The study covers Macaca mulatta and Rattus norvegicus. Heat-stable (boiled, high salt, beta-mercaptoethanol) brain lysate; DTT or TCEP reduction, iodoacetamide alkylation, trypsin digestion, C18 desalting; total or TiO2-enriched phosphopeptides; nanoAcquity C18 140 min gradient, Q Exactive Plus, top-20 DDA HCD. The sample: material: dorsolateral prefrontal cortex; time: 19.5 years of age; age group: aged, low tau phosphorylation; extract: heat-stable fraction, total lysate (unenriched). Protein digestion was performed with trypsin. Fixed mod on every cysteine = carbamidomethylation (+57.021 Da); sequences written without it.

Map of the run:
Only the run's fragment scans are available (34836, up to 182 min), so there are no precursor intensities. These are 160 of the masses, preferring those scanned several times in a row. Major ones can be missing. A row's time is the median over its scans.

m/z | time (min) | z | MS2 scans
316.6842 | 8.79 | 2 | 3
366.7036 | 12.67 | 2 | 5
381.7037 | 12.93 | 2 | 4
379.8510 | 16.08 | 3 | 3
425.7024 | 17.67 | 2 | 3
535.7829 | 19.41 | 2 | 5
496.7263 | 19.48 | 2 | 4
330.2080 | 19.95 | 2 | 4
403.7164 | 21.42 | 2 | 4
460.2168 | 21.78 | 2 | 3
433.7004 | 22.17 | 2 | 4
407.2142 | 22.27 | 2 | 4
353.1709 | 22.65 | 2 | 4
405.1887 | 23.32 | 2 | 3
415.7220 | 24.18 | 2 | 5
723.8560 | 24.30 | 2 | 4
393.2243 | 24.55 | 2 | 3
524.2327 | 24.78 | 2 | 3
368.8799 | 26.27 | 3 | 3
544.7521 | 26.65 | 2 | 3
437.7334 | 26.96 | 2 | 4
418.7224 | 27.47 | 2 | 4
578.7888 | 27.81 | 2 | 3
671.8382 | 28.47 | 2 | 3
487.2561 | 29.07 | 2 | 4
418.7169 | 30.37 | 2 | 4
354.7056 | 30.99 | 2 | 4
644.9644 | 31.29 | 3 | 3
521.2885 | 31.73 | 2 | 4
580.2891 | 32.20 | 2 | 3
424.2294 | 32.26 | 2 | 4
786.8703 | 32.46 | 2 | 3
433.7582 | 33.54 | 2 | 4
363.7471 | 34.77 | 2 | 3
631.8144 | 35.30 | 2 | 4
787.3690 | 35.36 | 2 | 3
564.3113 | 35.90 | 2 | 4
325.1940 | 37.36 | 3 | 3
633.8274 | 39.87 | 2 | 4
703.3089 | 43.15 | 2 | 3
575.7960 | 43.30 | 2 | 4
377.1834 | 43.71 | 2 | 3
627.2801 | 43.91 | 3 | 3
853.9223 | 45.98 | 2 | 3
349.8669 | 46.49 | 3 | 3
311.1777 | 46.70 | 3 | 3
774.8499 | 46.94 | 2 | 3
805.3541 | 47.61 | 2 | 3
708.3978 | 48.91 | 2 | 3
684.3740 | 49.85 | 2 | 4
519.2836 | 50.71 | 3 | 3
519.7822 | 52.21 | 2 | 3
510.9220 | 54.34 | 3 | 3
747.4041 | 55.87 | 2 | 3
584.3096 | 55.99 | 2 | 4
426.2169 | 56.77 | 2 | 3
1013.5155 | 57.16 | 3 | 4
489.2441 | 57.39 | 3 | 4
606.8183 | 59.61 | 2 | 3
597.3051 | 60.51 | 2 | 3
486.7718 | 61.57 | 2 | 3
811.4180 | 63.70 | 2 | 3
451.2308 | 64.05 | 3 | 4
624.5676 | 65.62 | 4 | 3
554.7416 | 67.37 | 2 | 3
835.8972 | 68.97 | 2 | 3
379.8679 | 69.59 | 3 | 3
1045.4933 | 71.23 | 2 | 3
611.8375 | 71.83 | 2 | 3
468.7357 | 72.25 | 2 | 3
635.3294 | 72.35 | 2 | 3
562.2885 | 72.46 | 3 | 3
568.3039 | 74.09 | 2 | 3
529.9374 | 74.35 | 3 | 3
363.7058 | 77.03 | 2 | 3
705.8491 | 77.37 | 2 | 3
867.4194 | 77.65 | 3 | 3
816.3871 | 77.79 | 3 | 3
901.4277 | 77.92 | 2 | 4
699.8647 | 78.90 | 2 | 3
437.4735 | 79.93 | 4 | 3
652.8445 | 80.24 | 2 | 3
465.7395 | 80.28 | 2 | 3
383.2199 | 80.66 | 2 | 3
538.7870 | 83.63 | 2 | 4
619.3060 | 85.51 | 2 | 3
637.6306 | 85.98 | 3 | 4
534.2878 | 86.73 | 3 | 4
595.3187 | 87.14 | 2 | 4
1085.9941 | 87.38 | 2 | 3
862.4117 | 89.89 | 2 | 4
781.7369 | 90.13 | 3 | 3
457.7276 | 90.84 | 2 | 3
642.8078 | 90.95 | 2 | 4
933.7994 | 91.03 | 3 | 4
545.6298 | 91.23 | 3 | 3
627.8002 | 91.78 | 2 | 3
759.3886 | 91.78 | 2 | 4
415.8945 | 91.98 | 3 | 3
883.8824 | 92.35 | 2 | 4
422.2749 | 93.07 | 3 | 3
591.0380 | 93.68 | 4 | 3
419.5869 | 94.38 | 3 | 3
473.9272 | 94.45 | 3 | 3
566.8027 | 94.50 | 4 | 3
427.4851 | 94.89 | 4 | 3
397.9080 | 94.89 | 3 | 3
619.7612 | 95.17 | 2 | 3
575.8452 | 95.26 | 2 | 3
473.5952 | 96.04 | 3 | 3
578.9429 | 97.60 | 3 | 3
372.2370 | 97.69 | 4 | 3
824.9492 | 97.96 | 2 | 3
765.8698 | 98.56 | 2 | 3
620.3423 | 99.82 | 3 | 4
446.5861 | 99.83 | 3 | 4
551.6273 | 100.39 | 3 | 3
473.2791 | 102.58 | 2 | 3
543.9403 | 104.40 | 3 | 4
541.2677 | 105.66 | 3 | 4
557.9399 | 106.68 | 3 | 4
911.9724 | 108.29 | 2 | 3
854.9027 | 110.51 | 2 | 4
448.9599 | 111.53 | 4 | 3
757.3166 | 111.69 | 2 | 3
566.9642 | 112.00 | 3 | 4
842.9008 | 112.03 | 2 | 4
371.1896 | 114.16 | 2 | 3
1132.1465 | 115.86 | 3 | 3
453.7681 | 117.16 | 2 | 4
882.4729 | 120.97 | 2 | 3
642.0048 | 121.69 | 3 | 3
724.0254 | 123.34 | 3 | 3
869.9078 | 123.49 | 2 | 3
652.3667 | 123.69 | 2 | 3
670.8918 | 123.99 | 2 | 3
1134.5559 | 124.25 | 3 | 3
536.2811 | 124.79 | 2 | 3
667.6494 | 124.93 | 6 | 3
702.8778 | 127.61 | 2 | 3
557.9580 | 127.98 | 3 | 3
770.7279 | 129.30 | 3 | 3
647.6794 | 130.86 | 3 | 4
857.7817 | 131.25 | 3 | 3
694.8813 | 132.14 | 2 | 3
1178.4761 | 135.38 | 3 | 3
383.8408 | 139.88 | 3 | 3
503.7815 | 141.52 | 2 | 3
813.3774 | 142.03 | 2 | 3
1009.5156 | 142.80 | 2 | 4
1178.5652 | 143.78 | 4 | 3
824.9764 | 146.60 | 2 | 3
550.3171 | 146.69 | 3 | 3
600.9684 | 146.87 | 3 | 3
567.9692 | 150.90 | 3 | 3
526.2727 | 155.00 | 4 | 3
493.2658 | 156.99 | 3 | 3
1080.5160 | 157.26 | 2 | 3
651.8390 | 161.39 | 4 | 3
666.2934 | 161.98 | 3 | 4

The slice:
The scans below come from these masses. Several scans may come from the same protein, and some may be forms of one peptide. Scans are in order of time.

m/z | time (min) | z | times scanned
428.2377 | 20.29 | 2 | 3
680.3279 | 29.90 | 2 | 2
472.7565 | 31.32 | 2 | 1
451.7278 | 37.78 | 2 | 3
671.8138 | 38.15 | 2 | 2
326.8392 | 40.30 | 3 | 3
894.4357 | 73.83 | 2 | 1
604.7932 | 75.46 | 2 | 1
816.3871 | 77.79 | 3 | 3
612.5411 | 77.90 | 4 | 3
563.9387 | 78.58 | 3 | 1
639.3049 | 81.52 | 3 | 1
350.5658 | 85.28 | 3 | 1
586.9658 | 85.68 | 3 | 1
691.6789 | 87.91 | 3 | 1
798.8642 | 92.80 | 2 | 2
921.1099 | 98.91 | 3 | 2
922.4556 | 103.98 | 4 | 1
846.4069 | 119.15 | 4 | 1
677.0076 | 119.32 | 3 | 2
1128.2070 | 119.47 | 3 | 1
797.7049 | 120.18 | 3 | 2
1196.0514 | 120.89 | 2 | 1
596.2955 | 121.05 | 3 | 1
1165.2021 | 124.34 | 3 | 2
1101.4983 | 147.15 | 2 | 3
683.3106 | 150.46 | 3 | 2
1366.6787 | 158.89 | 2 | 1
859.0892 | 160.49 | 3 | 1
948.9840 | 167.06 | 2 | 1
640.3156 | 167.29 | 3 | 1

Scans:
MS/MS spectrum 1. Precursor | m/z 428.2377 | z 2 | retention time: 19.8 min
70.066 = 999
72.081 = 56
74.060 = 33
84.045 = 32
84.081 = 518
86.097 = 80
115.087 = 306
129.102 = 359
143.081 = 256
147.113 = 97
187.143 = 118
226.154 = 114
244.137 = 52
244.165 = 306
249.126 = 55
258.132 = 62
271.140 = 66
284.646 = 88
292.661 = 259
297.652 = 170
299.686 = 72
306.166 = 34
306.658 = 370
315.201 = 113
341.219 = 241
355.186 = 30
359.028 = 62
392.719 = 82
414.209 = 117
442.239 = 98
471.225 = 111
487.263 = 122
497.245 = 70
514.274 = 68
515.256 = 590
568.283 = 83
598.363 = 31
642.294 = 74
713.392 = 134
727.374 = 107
Proposed peptide: AAN(deam)RTPPK (99%)
Source protein: Tubulin polymerization-promoting protein (TPPP, F6YD17)
Ions assigned: 70.07 (immonium P) | 515.26 (b5) | 84.08 (immonium K-17) | 306.66 (b6^2) | 129.10 (y1-18) | 115.09 (a2) | 244.17 (y2) | 143.08 (b2) | 341.22 (y3) | 297.65 (b6-18^2) | 713.39 (y6) | 487.26 (a5) | 414.21 (b4) | 226.15 (y2-18) | 147.11 (y1) | 392.72 (y7^2) | 299.69 (y5^2) | 497.25 (b5-18) | 258.13 (b5^2) | 249.13 (b5-18^2) | 74.06 (immonium T) | 598.36 (y5) | 355.19 (b7^2)

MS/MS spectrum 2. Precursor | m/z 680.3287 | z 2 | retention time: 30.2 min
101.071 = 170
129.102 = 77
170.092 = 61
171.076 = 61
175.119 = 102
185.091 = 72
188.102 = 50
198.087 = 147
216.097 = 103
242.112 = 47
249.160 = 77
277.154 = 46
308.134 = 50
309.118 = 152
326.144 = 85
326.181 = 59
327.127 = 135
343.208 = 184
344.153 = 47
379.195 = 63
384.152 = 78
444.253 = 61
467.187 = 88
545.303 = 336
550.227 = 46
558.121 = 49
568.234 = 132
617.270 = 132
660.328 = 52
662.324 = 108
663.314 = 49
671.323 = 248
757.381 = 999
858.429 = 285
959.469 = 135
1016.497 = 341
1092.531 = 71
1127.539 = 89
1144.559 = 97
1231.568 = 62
Proposed peptide: QSQGTTPDTTPAR (99%)
Source protein: Ankyrin 2 (ANK2, F7H4E8)
Ions assigned: 757.38 (y7) | 1016.50 (y10) | 545.30 (y5) | 858.43 (y8) | 671.32 (p-18^2) | 343.21 (y3) | 101.07 (a1) | 198.09 (b2-18) | 327.13 (b3-17) | 959.47 (y9) | 216.10 (b2) | 175.12 (y1) | 1144.56 (y11) | 1127.54 (y11-17) | 326.14 (b3-18) | 384.15 (b4-17) | 379.20 (y7^2) | 444.25 (y4) | 326.18 (y3-17) | 660.33 (y6) | 188.10 (a2) | 344.15 (b3)

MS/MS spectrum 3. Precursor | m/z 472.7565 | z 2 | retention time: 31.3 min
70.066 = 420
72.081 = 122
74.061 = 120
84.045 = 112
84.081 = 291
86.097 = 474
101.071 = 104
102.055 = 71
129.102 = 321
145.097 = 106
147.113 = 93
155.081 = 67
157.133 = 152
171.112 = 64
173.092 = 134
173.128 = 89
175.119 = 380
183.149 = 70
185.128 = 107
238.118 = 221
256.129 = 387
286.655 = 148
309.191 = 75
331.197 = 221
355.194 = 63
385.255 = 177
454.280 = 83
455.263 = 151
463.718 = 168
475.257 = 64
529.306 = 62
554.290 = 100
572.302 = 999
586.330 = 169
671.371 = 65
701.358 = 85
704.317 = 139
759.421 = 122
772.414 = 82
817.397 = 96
Proposed peptide: ATTVPGSPSK (99%)
Source protein: Ankyrin 2 (ANK2, F7H4E8)
Ions assigned: 572.30 (y6) | 70.07 (immonium P) | 256.13 (b3-18) | 129.10 (y1-18) | 84.08 (immonium K-17) | 331.20 (y3) | 286.66 (y6^2) | 173.09 (b2) | 72.08 (immonium V) | 74.06 (immonium T) | 145.10 (a2) | 554.29 (y6-18) | 147.11 (y1) | 772.41 (y8) | 155.08 (b2-18) | 671.37 (y7) | 355.19 (b4-18)

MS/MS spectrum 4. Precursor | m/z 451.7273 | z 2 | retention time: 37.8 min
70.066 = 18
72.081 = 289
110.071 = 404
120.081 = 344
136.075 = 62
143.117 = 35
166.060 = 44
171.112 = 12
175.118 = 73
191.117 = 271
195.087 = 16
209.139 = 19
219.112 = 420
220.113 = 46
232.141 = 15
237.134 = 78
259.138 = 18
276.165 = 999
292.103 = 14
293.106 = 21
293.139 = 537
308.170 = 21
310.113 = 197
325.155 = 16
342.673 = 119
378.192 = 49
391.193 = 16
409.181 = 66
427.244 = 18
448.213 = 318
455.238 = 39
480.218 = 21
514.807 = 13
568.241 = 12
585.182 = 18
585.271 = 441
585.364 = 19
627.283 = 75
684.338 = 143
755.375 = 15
Proposed peptide: FAVHGDTR (99%)
Source protein: Tubulin polymerization-promoting protein (TPPP, F6YD17)
Ions assigned: 276.17 (y2) | 293.14 (y5^2) | 585.27 (y5) | 219.11 (b2) | 110.07 (immonium H) | 120.08 (immonium F) | 448.21 (y4) | 72.08 (immonium V) | 191.12 (a2) | 310.11 (int. HGD) | 684.34 (y6) | 342.67 (y6^2) | 237.13 (int. VH) | 627.28 (b6) | 175.12 (y1) | 409.18 (int. VHGD) | 378.19 (y7^2) | 220.11 (b2 iso1) | 455.24 (b4) | 143.12 (int. AV-28) | 308.17 (int. AVH) | 209.14 (int. VH-28) | 259.14 (y2-17) | 427.24 (a4) | 195.09 (int. HG) | 391.19 (y3) | 755.38 (y7) | 568.24 (y5-17) | 171.11 (int. AV)

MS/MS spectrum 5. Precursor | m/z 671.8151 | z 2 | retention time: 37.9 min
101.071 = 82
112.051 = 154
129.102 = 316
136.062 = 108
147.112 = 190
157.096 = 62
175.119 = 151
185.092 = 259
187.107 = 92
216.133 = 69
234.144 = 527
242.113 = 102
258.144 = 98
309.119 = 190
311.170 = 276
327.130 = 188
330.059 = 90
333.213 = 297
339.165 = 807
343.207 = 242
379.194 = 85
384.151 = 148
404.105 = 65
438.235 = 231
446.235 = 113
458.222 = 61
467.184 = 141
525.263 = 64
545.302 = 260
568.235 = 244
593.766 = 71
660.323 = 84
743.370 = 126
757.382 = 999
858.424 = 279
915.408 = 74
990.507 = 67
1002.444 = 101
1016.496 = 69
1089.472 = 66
Against scan 2, this peptide measures about 17.03 Da lighter. The peaks in common include scan 2's y1, y3, y5, y6, y7, y7^2, y8 and y10. Moved by the same mass: that scan's b3 to 327.13.
Proposed peptide: (pyro)-QSQGTTPDTTPAR (99%)
Source protein: Ankyrin 2 (ANK2, F7H4E8)
Ions assigned: 757.38 (y7) | 858.42 (y8) | 545.30 (y5) | 568.24 (b6-18) | 343.21 (y3) | 309.12 (b3-18) | 327.13 (b3) | 175.12 (y1) | 384.15 (b4) | 467.18 (b5-18) | 379.19 (y7^2) | 660.32 (y6) | 101.07 (immonium Q) | 1016.50 (y10)

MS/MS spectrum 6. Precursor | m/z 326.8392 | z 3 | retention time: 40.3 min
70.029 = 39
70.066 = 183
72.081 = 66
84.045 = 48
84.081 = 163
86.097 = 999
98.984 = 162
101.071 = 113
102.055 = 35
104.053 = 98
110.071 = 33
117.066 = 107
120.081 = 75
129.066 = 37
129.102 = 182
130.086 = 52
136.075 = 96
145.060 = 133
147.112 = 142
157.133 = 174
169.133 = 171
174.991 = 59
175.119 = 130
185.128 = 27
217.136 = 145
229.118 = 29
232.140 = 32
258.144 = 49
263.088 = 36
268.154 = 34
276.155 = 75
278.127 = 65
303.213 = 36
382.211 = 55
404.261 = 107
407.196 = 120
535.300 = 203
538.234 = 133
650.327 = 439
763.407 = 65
Proposed peptide: SGAIDMTKR (99%)
Source protein: Ankyrin 2 (ANK2, F7H4E8)
Ions assigned: 86.10 (immonium L/I) | 650.33 (y5) | 535.30 (y4) | 157.13 (int. AI-28) | 84.08 (immonium K-17) | 145.06 (b2) | 175.12 (y1) | 101.07 (int. GA-28) | 404.26 (y3) | 117.07 (a2) | 104.05 (immonium M) | 763.41 (y6) | 382.21 (y6^2) | 129.07 (int. GA) | 303.21 (y2) | 268.15 (y4^2) | 229.12 (int. ID) | 185.13 (int. AI)

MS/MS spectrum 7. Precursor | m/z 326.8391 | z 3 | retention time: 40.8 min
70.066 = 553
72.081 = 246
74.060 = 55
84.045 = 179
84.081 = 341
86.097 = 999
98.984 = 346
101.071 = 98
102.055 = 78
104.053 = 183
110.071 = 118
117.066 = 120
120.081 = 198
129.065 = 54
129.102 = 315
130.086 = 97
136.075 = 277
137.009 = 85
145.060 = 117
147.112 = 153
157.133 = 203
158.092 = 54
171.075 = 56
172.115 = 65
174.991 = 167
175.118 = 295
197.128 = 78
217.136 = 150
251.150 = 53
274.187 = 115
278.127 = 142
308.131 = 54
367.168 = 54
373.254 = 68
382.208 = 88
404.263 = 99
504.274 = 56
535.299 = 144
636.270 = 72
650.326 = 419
The same precursor as scan 6. The peaks in common include that scan's b2, y1, y3, y4, y5 and y6^2.
Proposed peptide: SGAIDMTKR (99%)
Source protein: Ankyrin 2 (ANK2, F7H4E8)
Ions assigned: 86.10 (immonium L/I) | 650.33 (y5) | 84.08 (immonium K-17) | 175.12 (y1) | 104.05 (immonium M) | 535.30 (y4) | 117.07 (a2) | 145.06 (b2) | 404.26 (y3) | 382.21 (y6^2) | 74.06 (immonium T) | 158.09 (y1-17)

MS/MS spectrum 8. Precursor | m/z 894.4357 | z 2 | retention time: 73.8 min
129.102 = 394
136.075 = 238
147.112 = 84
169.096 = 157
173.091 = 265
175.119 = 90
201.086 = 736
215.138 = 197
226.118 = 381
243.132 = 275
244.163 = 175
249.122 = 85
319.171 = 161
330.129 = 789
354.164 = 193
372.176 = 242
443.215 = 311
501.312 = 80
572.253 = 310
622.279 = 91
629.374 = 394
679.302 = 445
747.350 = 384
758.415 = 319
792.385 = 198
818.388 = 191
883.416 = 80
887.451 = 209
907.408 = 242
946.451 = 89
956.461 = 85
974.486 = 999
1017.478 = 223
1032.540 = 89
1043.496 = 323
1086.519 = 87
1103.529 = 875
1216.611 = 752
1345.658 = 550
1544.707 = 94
Proposed peptide: AEELELESEEGATRPK (99%)
Source protein: Ankyrin 2 (ANK2, F7H4E8)
Ions assigned: 974.49 (y9) | 1103.53 (y10) | 330.13 (b3) | 1216.61 (y11) | 201.09 (b2) | 1345.66 (y12) | 129.10 (y1-18) | 629.37 (y6) | 758.42 (y7) | 443.22 (b4) | 572.25 (b5) | 243.13 (int. EL) | 173.09 (a2) | 372.18 (int. EEL) | 887.45 (y8) | 215.14 (int. EL-28) | 354.16 (int. EEL-18) | 244.16 (y2) | 1544.71 (b14) | 956.46 (y9-18) | 147.11 (y1) | 501.31 (y4)

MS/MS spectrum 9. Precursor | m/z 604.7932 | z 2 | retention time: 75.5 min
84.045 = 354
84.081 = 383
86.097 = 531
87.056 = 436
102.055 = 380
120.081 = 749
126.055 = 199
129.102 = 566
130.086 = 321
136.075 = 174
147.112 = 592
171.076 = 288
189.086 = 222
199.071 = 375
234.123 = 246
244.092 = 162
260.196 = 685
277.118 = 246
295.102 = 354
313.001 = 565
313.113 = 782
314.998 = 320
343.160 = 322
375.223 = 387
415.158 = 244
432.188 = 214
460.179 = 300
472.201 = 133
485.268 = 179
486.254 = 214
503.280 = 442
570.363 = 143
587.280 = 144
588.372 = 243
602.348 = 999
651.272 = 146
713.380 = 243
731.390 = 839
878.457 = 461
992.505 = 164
Proposed peptide: ESNFEVQDIK (99%)
Source protein: Ankyrin 2 (ANK2, F7H4E8)
Ions assigned: 602.35 (y5) | 731.39 (y6) | 313.11 (b3-18) | 120.08 (immonium F) | 260.20 (y2) | 147.11 (y1) | 129.10 (y1-18) | 86.10 (immonium L/I) | 878.46 (y7) | 503.28 (y4) | 87.06 (immonium N) | 375.22 (y3) | 84.08 (immonium K-17) | 102.06 (a1) | 199.07 (b2-18) | 84.05 (immonium E-18) | 343.16 (int. VQD) | 130.09 (y1-17) | 460.18 (b4-18) | 277.12 (int. FE) | 713.38 (y6-18) | 189.09 (a2) | 486.25 (y4-17) | 485.27 (y4-18) | 992.51 (y8) | 244.09 (int. QD) | 472.20 (int. EVQD)

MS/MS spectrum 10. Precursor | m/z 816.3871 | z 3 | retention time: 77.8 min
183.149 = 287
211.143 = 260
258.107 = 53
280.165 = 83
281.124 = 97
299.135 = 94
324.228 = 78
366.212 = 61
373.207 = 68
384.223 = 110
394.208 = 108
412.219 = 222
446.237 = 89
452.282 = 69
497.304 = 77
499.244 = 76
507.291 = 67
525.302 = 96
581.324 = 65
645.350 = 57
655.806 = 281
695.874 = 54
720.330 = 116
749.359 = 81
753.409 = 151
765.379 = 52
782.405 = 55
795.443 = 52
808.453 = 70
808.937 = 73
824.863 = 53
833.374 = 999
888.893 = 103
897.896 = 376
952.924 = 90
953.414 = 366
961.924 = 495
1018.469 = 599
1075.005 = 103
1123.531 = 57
Proposed peptide: GGSPIIQEPEEPSEHREESSPR (90%)
Source protein: Ankyrin 2 (ANK2, F7H4E8)
Ions assigned: 833.37 (y14^2) | 1018.47 (y17^2) | 961.92 (y16^2) | 897.90 (y15^2) | 953.41 (y16-17^2) | 183.15 (int. PI-28) | 655.81 (y11^2) | 211.14 (int. PI) | 412.22 (b5) | 720.33 (y12^2) | 384.22 (a5) | 394.21 (b5-18) | 1075.01 (y18^2) | 888.89 (y15-18^2) | 281.12 (b4-18) | 525.30 (b6) | 299.14 (b4) | 952.92 (y16-18^2) | 446.24 (y4) | 749.36 (y19^3) | 324.23 (int. PII) | 497.30 (a6) | 499.24 (y8^2) | 507.29 (b6-18) | 581.32 (int. PIIQE) | 1123.53 (y19^2) | 782.41 (b8) | 824.86 (y14-17^2) | 258.11 (int. QE) | 765.38 (b8-17)

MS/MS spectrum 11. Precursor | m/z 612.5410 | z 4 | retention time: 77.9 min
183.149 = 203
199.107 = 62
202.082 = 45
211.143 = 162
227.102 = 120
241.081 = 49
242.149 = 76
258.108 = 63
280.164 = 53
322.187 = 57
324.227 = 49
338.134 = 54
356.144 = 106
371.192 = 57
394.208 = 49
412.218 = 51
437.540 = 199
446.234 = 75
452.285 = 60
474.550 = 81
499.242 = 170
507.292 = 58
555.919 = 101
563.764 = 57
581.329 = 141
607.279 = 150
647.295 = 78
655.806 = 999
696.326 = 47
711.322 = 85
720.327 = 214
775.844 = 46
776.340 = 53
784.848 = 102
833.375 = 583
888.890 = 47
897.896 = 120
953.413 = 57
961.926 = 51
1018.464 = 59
Same neutral mass as scan 10, in a different charge state and at about the same time. The peaks in common include scan 10's y4, y8^2, y11^2, y12^2, y14^2, y15^2, y16^2 and y17^2.
Proposed peptide: GGSPIIQEPEEPSEHREESSPR (99%)
Source protein: Ankyrin 2 (ANK2, F7H4E8)
Ions assigned: 655.81 (y11^2) | 833.38 (y14^2) | 720.33 (y12^2) | 183.15 (int. PI-28) | 437.54 (y11^3) | 499.24 (y8^2) | 211.14 (int. PI) | 607.28 (y10^2) | 581.33 (int. PIIQE) | 227.10 (int. EP) | 897.90 (y15^2) | 356.14 (int. EPE) | 784.85 (y13^2) | 555.92 (y14^3) | 711.32 (y12-18^2) | 647.30 (y11-17^2) | 242.15 (int. IQ) | 446.23 (y4) | 258.11 (int. QE) | 199.11 (int. EP-28) | 452.29 (int. PIIQ) | 1018.46 (y17^2) | 507.29 (b6-18) | 563.76 (y9^2) | 371.19 (int. IQE) | 953.41 (y16-17^2) | 338.13 (int. EPE-18) | 776.34 (y13-17^2) | 961.93 (y16^2) | 412.22 (b5) | 324.23 (int. PII) | 394.21 (b5-18) | 888.89 (y15-18^2) | 775.84 (y13-18^2) | 202.08 (b3)

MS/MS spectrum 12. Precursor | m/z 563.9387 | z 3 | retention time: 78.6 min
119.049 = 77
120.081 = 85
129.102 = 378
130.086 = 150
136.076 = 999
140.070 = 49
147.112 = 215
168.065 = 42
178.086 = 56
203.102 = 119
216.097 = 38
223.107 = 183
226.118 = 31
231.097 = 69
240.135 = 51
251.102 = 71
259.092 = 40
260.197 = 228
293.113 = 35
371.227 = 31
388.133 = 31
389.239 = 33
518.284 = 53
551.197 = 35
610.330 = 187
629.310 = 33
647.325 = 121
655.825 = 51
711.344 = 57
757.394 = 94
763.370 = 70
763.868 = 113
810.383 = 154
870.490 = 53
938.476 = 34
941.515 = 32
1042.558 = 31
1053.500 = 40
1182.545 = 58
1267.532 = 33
Proposed peptide: TEGDSSATALFPQTHK (90%)
Source protein: Ankyrin 2 (ANK2, F7H4E8)
Ions assigned: 129.10 (y1-18) | 147.11 (y1) | 610.33 (y5) | 130.09 (y1-17) | 203.10 (a2) | 757.39 (y6) | 120.08 (immonium F) | 231.10 (b2) | 870.49 (y7) | 941.52 (y8) | 1042.56 (y9)
Apparently also in the isolation window: YSQKEDKYEEEIK (3+), giving 251.10 (b2) | 260.20 (y2) | 389.24 (y3) | 518.28 (y4) | 647.33 (y5) | 810.38 (y6) | 938.48 (y7) | 1053.50 (y8) | 1182.55 (y9)

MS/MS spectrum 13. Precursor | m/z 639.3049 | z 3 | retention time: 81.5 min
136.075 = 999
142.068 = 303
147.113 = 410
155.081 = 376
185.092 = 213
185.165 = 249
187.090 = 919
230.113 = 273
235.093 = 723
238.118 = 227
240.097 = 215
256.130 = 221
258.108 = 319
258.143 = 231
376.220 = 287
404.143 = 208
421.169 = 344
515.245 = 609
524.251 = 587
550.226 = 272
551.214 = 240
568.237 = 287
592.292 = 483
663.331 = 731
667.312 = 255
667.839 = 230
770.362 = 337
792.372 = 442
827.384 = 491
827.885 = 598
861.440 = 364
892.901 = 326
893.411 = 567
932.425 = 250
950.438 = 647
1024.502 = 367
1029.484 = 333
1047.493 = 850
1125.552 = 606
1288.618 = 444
Proposed peptide: QEYFVTTPGTEASETQK (99%)
Source protein: Ankyrin 2 (ANK2, F7H4E8)
Ions assigned: 136.08 (immonium Y) | 1047.49 (y10) | 663.33 (y6) | 950.44 (y9) | 515.25 (y10-18^2) | 524.25 (y10^2) | 893.41 (y8) | 592.29 (y5) | 792.37 (y7) | 147.11 (y1) | 155.08 (int. PG) | 421.17 (b3) | 1029.48 (y10-18) | 258.11 (b2) | 376.22 (y3) | 568.24 (b4) | 230.11 (a2) | 550.23 (b4-18) | 667.31 (b5) | 932.43 (y9-18) | 551.21 (b4-17) | 258.14 (y2-17) | 238.12 (int. TPG-18) | 256.13 (int. TPG) | 240.10 (b2-18) | 404.14 (b3-17)

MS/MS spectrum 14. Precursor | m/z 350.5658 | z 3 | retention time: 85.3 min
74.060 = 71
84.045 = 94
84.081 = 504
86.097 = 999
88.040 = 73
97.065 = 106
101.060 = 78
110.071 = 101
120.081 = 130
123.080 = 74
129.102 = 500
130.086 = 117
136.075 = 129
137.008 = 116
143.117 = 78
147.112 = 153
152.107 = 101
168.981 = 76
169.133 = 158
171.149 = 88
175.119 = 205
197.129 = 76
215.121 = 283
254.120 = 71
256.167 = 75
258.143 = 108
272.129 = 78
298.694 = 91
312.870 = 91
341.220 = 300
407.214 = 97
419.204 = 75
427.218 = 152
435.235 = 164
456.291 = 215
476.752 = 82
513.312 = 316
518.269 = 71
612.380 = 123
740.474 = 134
Proposed peptide: LPVKVPLQR (99%)
Source protein: Ankyrin 2 (ANK2, F7H4E8)
Ions assigned: 86.10 (immonium L/I) | 84.08 (immonium K-17) | 513.31 (y4) | 175.12 (y1) | 740.47 (y6) | 612.38 (y5) | 84.05 (immonium Q-17) | 312.87 (y8^3)

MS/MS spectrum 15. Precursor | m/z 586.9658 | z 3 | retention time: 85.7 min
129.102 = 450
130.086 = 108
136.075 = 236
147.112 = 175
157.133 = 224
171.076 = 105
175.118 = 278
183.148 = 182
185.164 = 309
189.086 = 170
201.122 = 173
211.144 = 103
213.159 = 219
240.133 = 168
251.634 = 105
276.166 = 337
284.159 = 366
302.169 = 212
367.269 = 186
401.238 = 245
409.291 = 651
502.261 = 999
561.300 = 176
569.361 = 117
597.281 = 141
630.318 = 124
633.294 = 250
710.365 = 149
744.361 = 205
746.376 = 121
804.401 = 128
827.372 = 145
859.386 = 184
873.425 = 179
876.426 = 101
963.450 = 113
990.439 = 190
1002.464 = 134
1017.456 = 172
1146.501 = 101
Proposed peptide: TSLVIVESADNQPETR (99%)
Source protein: Ankyrin 2 (ANK2, F7H4E8)
Ions assigned: 502.26 (y4) | 284.16 (b3-18) | 276.17 (y2) | 185.16 (int. LV-28) | 175.12 (y1) | 401.24 (b4) | 213.16 (int. LV) | 302.17 (b3) | 744.36 (y6) | 859.39 (y7) | 201.12 (int. SL) | 1017.46 (y9) | 189.09 (b2) | 630.32 (y5) | 171.08 (b2-18) | 251.63 (y4^2) | 1146.50 (y10)

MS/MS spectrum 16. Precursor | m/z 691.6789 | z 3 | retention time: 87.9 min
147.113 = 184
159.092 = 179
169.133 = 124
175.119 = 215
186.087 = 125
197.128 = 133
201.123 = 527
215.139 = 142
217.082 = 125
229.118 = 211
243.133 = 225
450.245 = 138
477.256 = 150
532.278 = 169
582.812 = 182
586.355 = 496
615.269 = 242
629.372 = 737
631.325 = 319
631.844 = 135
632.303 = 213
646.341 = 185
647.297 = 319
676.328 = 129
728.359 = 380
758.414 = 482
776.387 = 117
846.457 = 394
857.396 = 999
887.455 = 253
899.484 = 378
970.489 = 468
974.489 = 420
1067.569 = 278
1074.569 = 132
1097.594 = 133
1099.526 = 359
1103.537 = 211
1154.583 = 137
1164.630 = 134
Compared with scan 8, the neutral mass is about 285.16 Da heavier. The peaks in common include scan 8's y1, y6, y7, y8, y9 and y10. Shifted by that mass: that scan's b4 to 728.36 (b6 here), b5 to 857.40 (b7 here).
Proposed peptide: ERAEELELESEEGATRPK (90%)
Source protein: Ankyrin 2 (ANK2, F7H4E8)
Ions assigned: 857.40 (b7) | 629.37 (y6) | 758.41 (y7) | 970.49 (b8) | 974.49 (y9) | 728.36 (b6) | 1099.53 (b9) | 887.46 (y8) | 615.27 (b5) | 243.13 (int. EL) | 1103.54 (y10) | 147.11 (y1) | 215.14 (int. EL-28) | 217.08 (int. ES)

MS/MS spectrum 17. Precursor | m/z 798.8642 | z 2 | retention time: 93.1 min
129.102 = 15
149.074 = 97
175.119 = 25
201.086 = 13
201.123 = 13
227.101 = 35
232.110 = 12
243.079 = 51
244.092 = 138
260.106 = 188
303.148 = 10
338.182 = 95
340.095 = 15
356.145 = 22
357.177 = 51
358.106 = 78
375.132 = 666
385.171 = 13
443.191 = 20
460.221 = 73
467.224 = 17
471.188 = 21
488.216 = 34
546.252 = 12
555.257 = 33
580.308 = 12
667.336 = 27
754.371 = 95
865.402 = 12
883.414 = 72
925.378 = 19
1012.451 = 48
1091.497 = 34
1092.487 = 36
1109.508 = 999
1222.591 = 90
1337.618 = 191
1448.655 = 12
Proposed peptide: MQDLPEESSLEYR (99%)
Source protein: Ankyrin 2 (ANK2, F7H4E8)
Ions assigned: 1109.51 (y9) | 375.13 (b3) | 1337.62 (y11) | 260.11 (b2) | 244.09 (int. QD) | 338.18 (y2) | 754.37 (y6) | 1222.59 (y10) | 358.11 (b3-17) | 460.22 (a4) | 883.41 (y7) | 357.18 (int. QDL) | 243.08 (b2-17) | 1012.45 (y8) | 1092.49 (y9-17) | 227.10 (int. PE) | 488.22 (b4) | 1091.50 (y9-18) | 555.26 (y9^2) | 667.34 (y5) | 175.12 (y1) | 356.15 (int. PEE) | 471.19 (b4-17) | 467.22 (y3) | 201.12 (int. SL) | 580.31 (y4) | 232.11 (a2) | 546.25 (y9-18^2) | 865.40 (y7-18) | 1448.66 (y12-17)

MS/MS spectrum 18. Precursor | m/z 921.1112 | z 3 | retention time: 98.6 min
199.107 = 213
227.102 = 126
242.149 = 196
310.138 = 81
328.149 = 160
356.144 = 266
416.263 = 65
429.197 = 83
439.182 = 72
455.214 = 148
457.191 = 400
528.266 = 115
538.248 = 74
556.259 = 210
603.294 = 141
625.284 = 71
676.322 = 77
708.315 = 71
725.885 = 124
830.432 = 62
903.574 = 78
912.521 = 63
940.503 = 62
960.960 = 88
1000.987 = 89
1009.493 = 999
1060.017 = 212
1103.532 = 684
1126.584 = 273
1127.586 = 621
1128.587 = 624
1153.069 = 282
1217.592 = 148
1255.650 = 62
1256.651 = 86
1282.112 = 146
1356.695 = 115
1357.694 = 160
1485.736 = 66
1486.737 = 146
Proposed peptide: TPEEVSTPPEEDRLYLQTPTSSER (90%)
Source protein: Ankyrin 2 (ANK2, F7H4E8)
Ions assigned: 1009.49 (y17^2) | 1103.53 (y19^2) | 457.19 (b4) | 1153.07 (y20^2) | 356.14 (int. PEE) | 199.11 (b2) | 1060.02 (y18^2) | 556.26 (b5) | 328.15 (b3) | 455.21 (int. PEEV) | 1217.59 (y21^2) | 1282.11 (y22^2) | 227.10 (int. PE) | 725.89 (y12^2) | 528.27 (a5) | 1000.99 (y17-17^2) | 960.96 (y16^2) | 429.20 (a4) | 310.14 (b3-18) | 676.32 (y6) | 538.25 (b5-18) | 439.18 (b4-18) | 625.28 (b6-18)
Apparently also in the isolation window: AVAIETQPAQGELDAVAR (2+), giving 242.15 (b3) | 416.26 (y4) | 830.43 (y8) | 1126.58 (y11)

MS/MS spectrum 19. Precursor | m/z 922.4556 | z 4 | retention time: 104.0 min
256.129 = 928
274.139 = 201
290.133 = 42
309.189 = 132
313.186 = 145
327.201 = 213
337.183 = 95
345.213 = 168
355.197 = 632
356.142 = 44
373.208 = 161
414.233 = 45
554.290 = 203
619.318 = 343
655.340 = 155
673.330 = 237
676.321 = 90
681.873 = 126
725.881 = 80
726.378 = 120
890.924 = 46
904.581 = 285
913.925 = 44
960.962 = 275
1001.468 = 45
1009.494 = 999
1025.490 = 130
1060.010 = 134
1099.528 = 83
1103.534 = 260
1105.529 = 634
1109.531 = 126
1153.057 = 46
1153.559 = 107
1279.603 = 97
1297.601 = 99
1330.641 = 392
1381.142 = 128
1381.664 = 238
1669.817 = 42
Relative to scan 18, the neutral mass is about 925.48 Da heavier. The peaks in common include that scan's y6, y12^2, y16^2, y17^2, y18^2, y19^2 and y20^2.
Proposed peptide: ATTVPGSPSKTPEEVSTPPEEDRLYLQTPTSSER (90%)
Source protein: Ankyrin 2 (ANK2, F7H4E8)
Ions assigned: 1009.49 (y17^2) | 256.13 (b3-18) | 1105.53 (y30^3) | 355.20 (b4-18) | 1330.64 (y23^2) | 960.96 (y16^2) | 1103.53 (y19^2) | 673.33 (y17^3) | 327.20 (int. KTP) | 554.29 (b12-17^2) | 274.14 (b3) | 345.21 (a4) | 373.21 (b4) | 313.19 (int. PSK) | 1060.01 (y18^2) | 309.19 (int. KTP-18) | 1381.14 (y24^2) | 726.38 (y12^2 iso1) | 1153.56 (y20^2 iso1) | 676.32 (y6) | 1099.53 (b31^3) | 725.88 (y12^2) | 1153.06 (y20^2) | 414.23 (int. PSKT) | 1001.47 (y9-17) | 356.14 (int. PEE) | 290.13 (y5^2) | 1669.82 (b17)

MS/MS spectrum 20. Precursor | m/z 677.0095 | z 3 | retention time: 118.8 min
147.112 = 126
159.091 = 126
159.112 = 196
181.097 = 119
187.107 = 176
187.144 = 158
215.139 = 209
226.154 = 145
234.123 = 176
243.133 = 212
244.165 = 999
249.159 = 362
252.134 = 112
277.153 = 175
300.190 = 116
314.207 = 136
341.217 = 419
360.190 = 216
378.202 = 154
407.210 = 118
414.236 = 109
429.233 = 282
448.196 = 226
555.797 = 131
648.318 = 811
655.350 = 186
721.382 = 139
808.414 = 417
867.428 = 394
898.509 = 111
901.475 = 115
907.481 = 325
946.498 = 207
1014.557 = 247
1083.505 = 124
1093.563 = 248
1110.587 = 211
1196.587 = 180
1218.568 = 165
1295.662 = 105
Proposed peptide: SVIEIPTAPMENVPSTESK (90%)
Source protein: Ankyrin 2 (ANK2, F7H4E8)
Ions assigned: 648.32 (y6) | 429.23 (b4) | 159.11 (a2) | 187.11 (b2) | 1218.57 (y11) | 147.11 (y1) | 300.19 (b3)

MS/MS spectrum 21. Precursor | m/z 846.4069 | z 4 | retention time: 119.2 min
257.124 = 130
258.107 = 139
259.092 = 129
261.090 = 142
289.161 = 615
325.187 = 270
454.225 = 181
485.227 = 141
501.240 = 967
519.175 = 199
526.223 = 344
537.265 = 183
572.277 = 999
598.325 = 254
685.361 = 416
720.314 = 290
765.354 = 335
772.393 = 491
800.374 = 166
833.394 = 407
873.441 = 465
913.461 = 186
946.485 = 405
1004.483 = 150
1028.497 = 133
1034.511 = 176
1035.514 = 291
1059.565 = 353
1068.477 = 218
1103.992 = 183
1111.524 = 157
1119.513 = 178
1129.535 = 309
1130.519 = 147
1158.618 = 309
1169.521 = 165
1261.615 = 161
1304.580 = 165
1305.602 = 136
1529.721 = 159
Proposed peptide: VEQQLSDLDTPVQETVAPQGQDMTSIAPDNR (99%)
Source protein: Ankyrin 2 (ANK2, F7H4E8)
Ions assigned: 572.28 (y5) | 501.24 (y4) | 289.16 (y2) | 772.39 (y7) | 873.44 (y8) | 526.22 (int. PQGQD) | 765.35 (y14^2) | 1129.54 (b10) | 325.19 (int. PVQ) | 598.33 (b5) | 913.46 (b8) | 454.23 (int. PVQE) | 1119.51 (y10) | 800.37 (b7) | 1304.58 (y12) | 1111.52 (b10-18) | 1004.48 (y9) | 258.11 (int. EQ) | 1028.50 (b9) | 257.12 (int. QQ)

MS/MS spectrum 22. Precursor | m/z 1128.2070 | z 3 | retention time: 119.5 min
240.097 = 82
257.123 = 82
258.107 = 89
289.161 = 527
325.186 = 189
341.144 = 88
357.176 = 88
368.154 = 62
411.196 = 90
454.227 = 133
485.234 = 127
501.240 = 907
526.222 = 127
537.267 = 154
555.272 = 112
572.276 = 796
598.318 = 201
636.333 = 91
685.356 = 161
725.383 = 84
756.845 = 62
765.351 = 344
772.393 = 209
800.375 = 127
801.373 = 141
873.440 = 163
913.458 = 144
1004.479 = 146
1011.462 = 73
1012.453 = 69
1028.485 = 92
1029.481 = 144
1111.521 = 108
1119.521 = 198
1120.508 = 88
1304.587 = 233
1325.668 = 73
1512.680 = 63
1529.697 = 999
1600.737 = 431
Same neutral mass as scan 21, in a different charge state and at about the same time. Recurring here: that scan's y2, y4, y5, y7, y8, y9, y12 and y14^2.
Proposed peptide: VEQQLSDLDTPVQETVAPQGQDMTSIAPDNR (99%)
Source protein: Ankyrin 2 (ANK2, F7H4E8)
Ions assigned: 1529.70 (y14) | 501.24 (y4) | 572.28 (y5) | 289.16 (y2) | 1600.74 (y15) | 765.35 (y14^2) | 1304.59 (y12) | 772.39 (y7) | 598.32 (b5) | 325.19 (int. PVQ) | 873.44 (y8) | 685.36 (b6) | 1004.48 (y9) | 913.46 (b8) | 1029.48 (y19^2) | 454.23 (int. PVQE) | 800.38 (b7) | 485.23 (b4) | 526.22 (int. PQGQD) | 555.27 (int. PVQET) | 1111.52 (b10-18) | 1028.49 (b9) | 411.20 (int. PQGQ) | 258.11 (int. EQ) | 357.18 (b3) | 240.10 (int. EQ-18) | 257.12 (int. QQ) | 1011.46 (b9-17) | 1512.68 (y14-17) | 756.85 (y14-17^2)

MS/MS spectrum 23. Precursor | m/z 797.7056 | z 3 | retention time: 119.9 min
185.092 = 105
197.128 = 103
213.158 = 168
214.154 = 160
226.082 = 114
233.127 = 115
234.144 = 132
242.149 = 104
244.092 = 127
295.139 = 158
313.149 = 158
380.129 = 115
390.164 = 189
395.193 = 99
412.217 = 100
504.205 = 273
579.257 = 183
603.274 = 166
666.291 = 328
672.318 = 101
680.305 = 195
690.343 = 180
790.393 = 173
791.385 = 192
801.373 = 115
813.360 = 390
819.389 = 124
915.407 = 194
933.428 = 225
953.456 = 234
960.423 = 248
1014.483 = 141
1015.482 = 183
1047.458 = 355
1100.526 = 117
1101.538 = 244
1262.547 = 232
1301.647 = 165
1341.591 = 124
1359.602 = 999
Proposed peptide: QITSPYENVPSQSFFSSEESK (99%)
Source protein: Ankyrin 2 (ANK2, F7H4E8)
Ions assigned: 1359.60 (y12) | 813.36 (y7) | 1047.46 (y9) | 666.29 (y6) | 504.21 (int. PYEN) | 960.42 (y8) | 1262.55 (y11) | 933.43 (b8) | 680.31 (y12^2) | 791.39 (a7) | 390.16 (int. PYE) | 579.26 (y5) | 690.34 (b6) | 603.27 (int. PYENV) | 214.15 (a2) | 313.15 (int. PSQ) | 295.14 (int. PSQ-18) | 1014.48 (b9-18) | 234.14 (y2) | 244.09 (int. EN) | 1341.59 (y12-18) | 819.39 (b7) | 801.37 (b7-18) | 226.08 (int. EN-18) | 185.09 (int. SP) | 242.15 (b2) | 197.13 (int. VP) | 412.22 (b4-18)

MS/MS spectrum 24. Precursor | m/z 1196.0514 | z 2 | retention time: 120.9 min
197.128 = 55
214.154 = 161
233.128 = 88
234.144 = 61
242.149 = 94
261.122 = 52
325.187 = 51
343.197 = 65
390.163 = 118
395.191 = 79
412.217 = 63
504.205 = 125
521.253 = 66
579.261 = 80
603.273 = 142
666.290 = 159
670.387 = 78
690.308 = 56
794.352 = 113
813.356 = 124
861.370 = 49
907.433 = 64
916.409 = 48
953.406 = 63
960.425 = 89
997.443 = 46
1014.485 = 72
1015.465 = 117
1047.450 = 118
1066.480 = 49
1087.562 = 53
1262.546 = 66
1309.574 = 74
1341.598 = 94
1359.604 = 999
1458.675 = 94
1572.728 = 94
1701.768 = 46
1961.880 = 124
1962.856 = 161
Same neutral mass as scan 23, in a different charge state. Recurring here: scan 23's y2, y5, y6, y7, y8, y9, y11 and y12.
Proposed peptide: QITSPYENVPSQSFFSSEESK (99%)
Source protein: Ankyrin 2 (ANK2, F7H4E8)
Ions assigned: 1359.60 (y12) | 214.15 (a2) | 666.29 (y6) | 603.27 (int. PYENV) | 504.21 (int. PYEN) | 1961.88 (y17) | 813.36 (y7) | 390.16 (int. PYE) | 1047.45 (y9) | 1015.47 (b9-17) | 1458.68 (y13) | 242.15 (b2) | 1341.60 (y12-18) | 1572.73 (y14) | 960.43 (y8) | 233.13 (int. PY-28) | 579.26 (y5) | 1014.49 (b9-18) | 1262.55 (y11) | 343.20 (b3) | 412.22 (b4-18) | 234.14 (y2) | 197.13 (int. VP) | 261.12 (int. PY) | 325.19 (b3-18) | 1066.48 (y19-18^2) | 916.41 (b8-17) | 1701.77 (y15)

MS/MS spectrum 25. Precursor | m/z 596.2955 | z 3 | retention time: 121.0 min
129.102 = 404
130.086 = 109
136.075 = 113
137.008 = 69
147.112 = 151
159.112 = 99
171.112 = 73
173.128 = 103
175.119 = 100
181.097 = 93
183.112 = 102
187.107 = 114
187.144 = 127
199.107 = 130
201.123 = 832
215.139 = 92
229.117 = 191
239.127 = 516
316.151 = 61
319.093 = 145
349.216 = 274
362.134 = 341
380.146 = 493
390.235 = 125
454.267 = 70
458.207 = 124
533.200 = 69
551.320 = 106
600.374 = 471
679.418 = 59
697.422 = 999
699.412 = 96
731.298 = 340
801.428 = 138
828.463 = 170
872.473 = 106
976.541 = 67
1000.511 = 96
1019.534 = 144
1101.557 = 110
Proposed peptide: DLPTMQTGDMPPLSGVK (99%)
Source protein: Ankyrin 2 (ANK2, F7H4E8)
Ions assigned: 697.42 (y7) | 201.12 (a2) | 600.37 (y6) | 129.10 (y1-18) | 349.22 (y7^2) | 229.12 (b2) | 828.46 (y8) | 147.11 (y1) | 199.11 (int. PT) | 390.24 (y4) | 458.21 (int. PTMQ) | 187.11 (y4-17^2) | 1101.56 (y11) | 130.09 (y1-17) | 551.32 (int. PPLSGV) | 1000.51 (y10) | 181.10 (int. PT-18) | 171.11 (int. PT-28) | 454.27 (int. PLSGV) | 679.42 (y7-18)

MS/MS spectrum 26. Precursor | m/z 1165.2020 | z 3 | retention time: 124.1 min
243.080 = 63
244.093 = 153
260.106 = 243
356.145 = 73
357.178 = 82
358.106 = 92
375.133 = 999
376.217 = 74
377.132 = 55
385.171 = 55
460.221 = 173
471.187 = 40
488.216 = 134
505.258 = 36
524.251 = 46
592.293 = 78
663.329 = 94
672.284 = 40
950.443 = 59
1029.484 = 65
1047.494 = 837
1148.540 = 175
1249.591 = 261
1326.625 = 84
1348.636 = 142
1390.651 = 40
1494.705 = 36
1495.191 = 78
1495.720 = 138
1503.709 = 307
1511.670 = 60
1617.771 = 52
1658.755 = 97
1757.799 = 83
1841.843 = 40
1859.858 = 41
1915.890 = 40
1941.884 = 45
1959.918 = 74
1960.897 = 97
Against scan 13, this peptide measures about 1577.69 Da heavier. Recurring here: scan 13's y3, y5, y6, y9, y10 and y10^2.
Proposed peptide: MQDLPEESSLEYRQEYFVTTPGTEASETQK (99%)
Source protein: Ankyrin 2 (ANK2, F7H4E8)
Ions assigned: 375.13 (b3) | 1047.49 (y10) | 1503.71 (y26^2) | 1249.59 (y12) | 260.11 (b2) | 1148.54 (y11) | 460.22 (a4) | 244.09 (int. QD) | 1495.72 (y14) | 488.22 (b4) | 663.33 (y6) | 358.11 (b3-17) | 357.18 (int. QDL) | 592.29 (y5) | 376.22 (y3) | 356.15 (int. PEE) | 1029.48 (y10-18) | 243.08 (b2-17) | 950.44 (y9) | 385.17 (int. PGTE) | 524.25 (y10^2) | 471.19 (b4-17) | 1915.89 (y17) | 1390.65 (y24^2) | 505.26 (y4) | 1494.71 (y26-18^2)

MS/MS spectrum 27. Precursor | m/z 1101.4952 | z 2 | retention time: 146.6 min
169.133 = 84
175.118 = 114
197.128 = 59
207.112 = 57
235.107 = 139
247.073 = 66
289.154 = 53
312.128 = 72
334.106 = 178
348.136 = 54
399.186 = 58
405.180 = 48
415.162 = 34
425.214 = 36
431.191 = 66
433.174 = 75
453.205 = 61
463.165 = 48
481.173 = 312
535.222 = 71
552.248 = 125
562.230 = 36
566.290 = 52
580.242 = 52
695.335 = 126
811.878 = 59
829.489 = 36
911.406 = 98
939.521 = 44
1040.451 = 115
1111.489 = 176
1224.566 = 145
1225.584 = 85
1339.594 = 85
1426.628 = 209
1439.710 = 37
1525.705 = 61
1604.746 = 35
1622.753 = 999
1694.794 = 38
Proposed peptide: FSMDVPVSDLAETDEIYDR (99%)
Source protein: Ankyrin 2 (ANK2, F7H4E8)
Ions assigned: 1622.75 (y14) | 481.17 (b4) | 1426.63 (y12) | 334.11 (int. SMD) | 1111.49 (y9) | 1224.57 (y10) | 235.11 (b2) | 695.34 (y5) | 552.25 (a5) | 1040.45 (y8) | 175.12 (y1) | 911.41 (y7) | 1339.59 (y11) | 169.13 (int. VP-28) | 433.17 (int. SMDV) | 247.07 (int. MD) | 1525.71 (y13) | 453.21 (y3) | 197.13 (int. VP) | 811.88 (y14^2) | 399.19 (int. PVSD) | 207.11 (a2) | 348.14 (b3-18) | 580.24 (b5) | 566.29 (y4) | 463.17 (b4-18) | 562.23 (b5-18) | 1604.75 (y14-18)

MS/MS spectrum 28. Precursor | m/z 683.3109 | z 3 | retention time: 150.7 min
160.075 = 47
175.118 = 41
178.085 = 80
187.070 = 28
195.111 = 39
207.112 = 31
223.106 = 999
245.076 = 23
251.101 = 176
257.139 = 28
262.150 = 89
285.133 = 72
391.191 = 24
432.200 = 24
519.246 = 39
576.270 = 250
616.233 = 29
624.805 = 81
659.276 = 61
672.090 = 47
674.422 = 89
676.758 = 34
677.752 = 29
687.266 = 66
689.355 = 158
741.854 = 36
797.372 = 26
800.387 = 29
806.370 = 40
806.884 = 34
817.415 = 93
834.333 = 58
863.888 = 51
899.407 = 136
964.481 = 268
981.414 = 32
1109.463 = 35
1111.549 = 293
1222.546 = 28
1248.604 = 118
Proposed peptide: SYADESFHFFQIGQESR (99%)
Source protein: Ankyrin 2 (ANK2, F7H4E8)
Ions assigned: 223.11 (a2) | 1111.55 (y9) | 964.48 (y8) | 576.27 (y5) | 251.10 (b2) | 689.36 (y6) | 899.41 (y15^2) | 1248.60 (y10) | 817.42 (y7) | 262.15 (y2) | 624.81 (y10^2) | 285.13 (int. FH) | 863.89 (y14^2) | 175.12 (y1) | 806.37 (y13^2) | 519.25 (y4) | 741.85 (y12^2) | 800.39 (y7-17) | 187.07 (int. AD) | 257.14 (int. FH-28) | 797.37 (y13-18^2) | 432.20 (int. FHF) | 391.19 (y3) | 245.08 (int. DE)

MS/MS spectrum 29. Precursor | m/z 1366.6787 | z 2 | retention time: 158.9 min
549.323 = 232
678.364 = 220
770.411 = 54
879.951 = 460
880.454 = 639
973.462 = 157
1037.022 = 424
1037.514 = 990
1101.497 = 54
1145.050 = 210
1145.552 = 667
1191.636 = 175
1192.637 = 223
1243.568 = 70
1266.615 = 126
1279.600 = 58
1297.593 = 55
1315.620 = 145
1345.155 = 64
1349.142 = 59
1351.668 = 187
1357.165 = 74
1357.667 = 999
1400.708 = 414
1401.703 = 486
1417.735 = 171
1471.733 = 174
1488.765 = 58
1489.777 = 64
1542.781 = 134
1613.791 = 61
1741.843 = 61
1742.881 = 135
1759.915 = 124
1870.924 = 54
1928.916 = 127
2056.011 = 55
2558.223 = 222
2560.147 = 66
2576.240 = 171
Proposed peptide: LSLESEGAGEGAAAAPELSALEEAFRR selected as M+1 (90%)
Source protein: Tubulin polymerization-promoting protein (TPPP, F6YD17)
Ions assigned: 1357.67 (p-17^2) | 1037.51 (y21^2 iso1) | 1145.55 (y23^2 iso1) | 880.45 (y17^2 iso1) | 1401.70 (y12-17 iso1) | 879.95 (y17^2) | 1037.02 (y21^2) | 1400.71 (y12-17) | 549.32 (y4) | 1192.64 (y10 iso1) | 678.36 (y5) | 1145.05 (y23^2) | 1191.64 (y10) | 1471.73 (y13-17) | 1417.74 (y12) | 1542.78 (y14-17) | 1357.17 (p-18^2) | 1243.57 (b14) | 1489.78 (y13 iso1) | 1488.77 (y13) | 2056.01 (y21-17) | 1101.50 (b12) | 1870.92 (y18-17)

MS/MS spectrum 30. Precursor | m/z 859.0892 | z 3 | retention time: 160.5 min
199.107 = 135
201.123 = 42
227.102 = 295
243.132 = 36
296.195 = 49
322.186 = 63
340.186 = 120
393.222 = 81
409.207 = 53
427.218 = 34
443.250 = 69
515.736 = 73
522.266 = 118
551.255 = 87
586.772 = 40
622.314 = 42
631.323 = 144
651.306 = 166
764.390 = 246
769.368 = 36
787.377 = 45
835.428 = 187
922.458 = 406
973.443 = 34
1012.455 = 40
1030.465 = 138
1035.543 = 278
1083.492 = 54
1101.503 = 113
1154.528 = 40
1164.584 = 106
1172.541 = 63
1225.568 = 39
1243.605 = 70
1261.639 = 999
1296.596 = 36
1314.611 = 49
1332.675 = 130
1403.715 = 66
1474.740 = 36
Proposed peptide: LSLESEGAGEGAAAAPELSALEEAFR (99%)
Source protein: Tubulin polymerization-promoting protein (TPPP, F6YD17)
Ions assigned: 1261.64 (y11) | 922.46 (y8) | 227.10 (int. PE) | 1035.54 (y9) | 764.39 (y6) | 835.43 (y7) | 651.31 (y5) | 631.32 (y11^2) | 1030.47 (b11) | 199.11 (int. PE-28) | 1332.68 (y12) | 340.19 (int. PEL) | 522.27 (y4) | 1101.50 (b12) | 1164.58 (y10) | 393.22 (y3) | 443.25 (b4) | 1403.72 (y13) | 1172.54 (b13) | 322.19 (y2) | 1083.49 (b12-18) | 296.20 (b3-18) | 1314.61 (b15) | 787.38 (b8) | 201.12 (b2) | 622.31 (y11-18^2) | 1012.46 (b11-18) | 1154.53 (b13-18) | 1225.57 (b14-18) | 1296.60 (b15-18) | 769.37 (b8-18) | 243.13 (int. LE) | 1474.74 (y14) | 427.22 (int. PELS) | 973.44 (b10)

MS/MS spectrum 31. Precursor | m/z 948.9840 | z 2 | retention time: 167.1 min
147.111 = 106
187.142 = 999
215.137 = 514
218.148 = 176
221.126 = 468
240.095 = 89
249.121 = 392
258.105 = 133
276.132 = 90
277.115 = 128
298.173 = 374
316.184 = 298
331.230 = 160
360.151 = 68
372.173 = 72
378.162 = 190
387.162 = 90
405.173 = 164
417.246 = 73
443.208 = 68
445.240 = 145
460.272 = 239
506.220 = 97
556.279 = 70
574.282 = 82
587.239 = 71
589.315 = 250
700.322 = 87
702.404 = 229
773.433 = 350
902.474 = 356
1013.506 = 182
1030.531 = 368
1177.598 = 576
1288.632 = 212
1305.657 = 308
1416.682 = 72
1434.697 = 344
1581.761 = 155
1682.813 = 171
Proposed peptide: TITFEQFQEALEELAK (99%)
Source protein: Tubulin polymerization-promoting protein (TPPP, F6YD17)
Ions assigned: 187.14 (a2) | 1177.60 (y10) | 215.14 (b2) | 221.13 (int. TF-28) | 249.12 (int. TF) | 298.17 (b3-18) | 1030.53 (y9) | 902.47 (y8) | 773.43 (y7) | 1434.70 (y12) | 1305.66 (y11) | 316.18 (b3) | 589.32 (y5) | 460.27 (y4) | 1288.63 (y11-17) | 378.16 (int. TFE) | 1013.51 (y9-17) | 218.15 (y2) | 1682.81 (y14) | 405.17 (int. FEQ) | 331.23 (y3) | 1581.76 (y13) | 445.24 (b4-18) | 258.11 (int. EQ) | 277.12 (int. FE) | 147.11 (y1) | 506.22 (int. TFEQ) | 276.13 (int. QF) | 387.16 (int. FEQ-18) | 240.10 (int. EQ-18) | 574.28 (b5-18) | 1416.68 (y12-18) | 372.17 (int. LEE) | 443.21 (int. EALE) | 360.15 (int. TFE-18)

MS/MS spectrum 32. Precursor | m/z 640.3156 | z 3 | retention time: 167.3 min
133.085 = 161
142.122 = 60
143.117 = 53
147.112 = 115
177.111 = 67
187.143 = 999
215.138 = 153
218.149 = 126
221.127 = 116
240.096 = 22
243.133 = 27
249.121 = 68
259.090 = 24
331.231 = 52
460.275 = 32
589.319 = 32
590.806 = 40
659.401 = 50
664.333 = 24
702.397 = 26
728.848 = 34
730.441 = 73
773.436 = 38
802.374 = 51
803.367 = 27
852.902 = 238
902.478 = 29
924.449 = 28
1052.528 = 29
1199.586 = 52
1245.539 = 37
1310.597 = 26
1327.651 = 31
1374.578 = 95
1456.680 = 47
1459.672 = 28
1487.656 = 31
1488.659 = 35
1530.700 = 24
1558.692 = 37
Compared with scan 31, the neutral mass is about 21.97 Da heavier. Recurring here: that scan's b2, y1, y2, y3, y4, y5 and y7. Shifted by that mass: scan 31's y8 to 924.45, y10 to 1199.59, y11 to 1327.65, y12 to 1456.68.
Proposed peptide: TITFEQFQEALEELAK + a sodium ion in place of a proton (+21.982 Da) (site open) (90%)
Source protein: Tubulin polymerization-promoting protein (TPPP, F6YD17)
Ions assigned: 187.14 (a2) | 852.90 (y14^2) | 215.14 (b2) | 218.15 (y2) | 221.13 (int. TF-28) | 147.11 (y1) | 249.12 (int. TF) | 331.23 (y3) | 1199.59 (y10) | 802.37 (y13^2) | 1456.68 (y12) | 773.44 (y7) | 728.85 (y12^2) | 460.28 (y4) | 589.32 (y5) | 1327.65 (y11) | 1052.53 (y9) | 924.45 (y8) | 1459.67 (b12) | 243.13 (int. LE) | 702.40 (y6) | 1310.60 (y11-17) | 664.33 (y11^2) | 259.09 (int. EE)

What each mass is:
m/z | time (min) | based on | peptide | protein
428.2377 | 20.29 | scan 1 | AAN(deam)RTPPK | TPPP
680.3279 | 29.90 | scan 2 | QSQGTTPDTTPAR | ANK2
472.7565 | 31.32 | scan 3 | ATTVPGSPSK | ANK2
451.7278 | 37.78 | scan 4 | FAVHGDTR | TPPP
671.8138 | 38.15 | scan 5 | (pyro)-QSQGTTPDTTPAR | ANK2
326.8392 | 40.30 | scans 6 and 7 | SGAIDMTKR | ANK2
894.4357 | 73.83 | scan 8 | AEELELESEEGATRPK | ANK2
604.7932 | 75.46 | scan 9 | ESNFEVQDIK | ANK2
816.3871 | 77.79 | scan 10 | GGSPIIQEPEEPSEHREESSPR | ANK2
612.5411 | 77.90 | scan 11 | GGSPIIQEPEEPSEHREESSPR | ANK2
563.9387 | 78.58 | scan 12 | TEGDSSATALFPQTHK | ANK2
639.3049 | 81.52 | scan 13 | QEYFVTTPGTEASETQK | ANK2
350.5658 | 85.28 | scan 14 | LPVKVPLQR | ANK2
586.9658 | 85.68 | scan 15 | TSLVIVESADNQPETR | ANK2
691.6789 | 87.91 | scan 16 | ERAEELELESEEGATRPK | ANK2
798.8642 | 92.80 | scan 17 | MQDLPEESSLEYR | ANK2
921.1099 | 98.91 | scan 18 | TPEEVSTPPEEDRLYLQTPTSSER | ANK2
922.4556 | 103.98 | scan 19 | ATTVPGSPSKTPEEVSTPPEEDRLYLQTPTSSER | ANK2
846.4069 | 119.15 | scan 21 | VEQQLSDLDTPVQETVAPQGQDMTSIAPDNR | ANK2
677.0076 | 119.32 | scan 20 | SVIEIPTAPMENVPSTESK | ANK2
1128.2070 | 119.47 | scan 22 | VEQQLSDLDTPVQETVAPQGQDMTSIAPDNR | ANK2
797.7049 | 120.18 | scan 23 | QITSPYENVPSQSFFSSEESK | ANK2
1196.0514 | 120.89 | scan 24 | QITSPYENVPSQSFFSSEESK | ANK2
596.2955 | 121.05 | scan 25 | DLPTMQTGDMPPLSGVK | ANK2
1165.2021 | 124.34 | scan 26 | MQDLPEESSLEYRQEYFVTTPGTEASETQK | ANK2
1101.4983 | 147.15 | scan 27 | FSMDVPVSDLAETDEIYDR | ANK2
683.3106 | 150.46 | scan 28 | SYADESFHFFQIGQESR | ANK2
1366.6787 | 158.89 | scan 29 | LSLESEGAGEGAAAAPELSALEEAFRR selected as M+1 | TPPP
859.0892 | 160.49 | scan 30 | LSLESEGAGEGAAAAPELSALEEAFR | TPPP
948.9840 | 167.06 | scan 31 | TITFEQFQEALEELAK | TPPP
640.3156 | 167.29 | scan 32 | TITFEQFQEALEELAK with a sodium ion in place of a proton (+21.982 Da) (unlocalised) | TPPP

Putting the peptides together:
- Scans 1, 4, 29, 30, 31 and 32: 5 peptides of Tubulin polymerization-promoting protein (TPPP, F6YD17). These scans cover residues 10-17, 31-65 and 110-125 of its 219 residues.
- Scans 2, 3, 5, 6, 7, 8, 9, 10, 11, 12, 13, 14, 15, 16, 17, 18, 19, 20, 21, 22, 23, 24, 25, 26, 27 and 28: 21 peptides of Ankyrin 2 (ANK2, F7H4E8). These scans cover residues 2900-2939, 2981-2990, 3070-3082, 3110-3135, 3220-3236, 3279-3297, 3344-3383, 3415-3432, 3727-3742, 3753-3838 and 3840-3855 of its 4045 residues.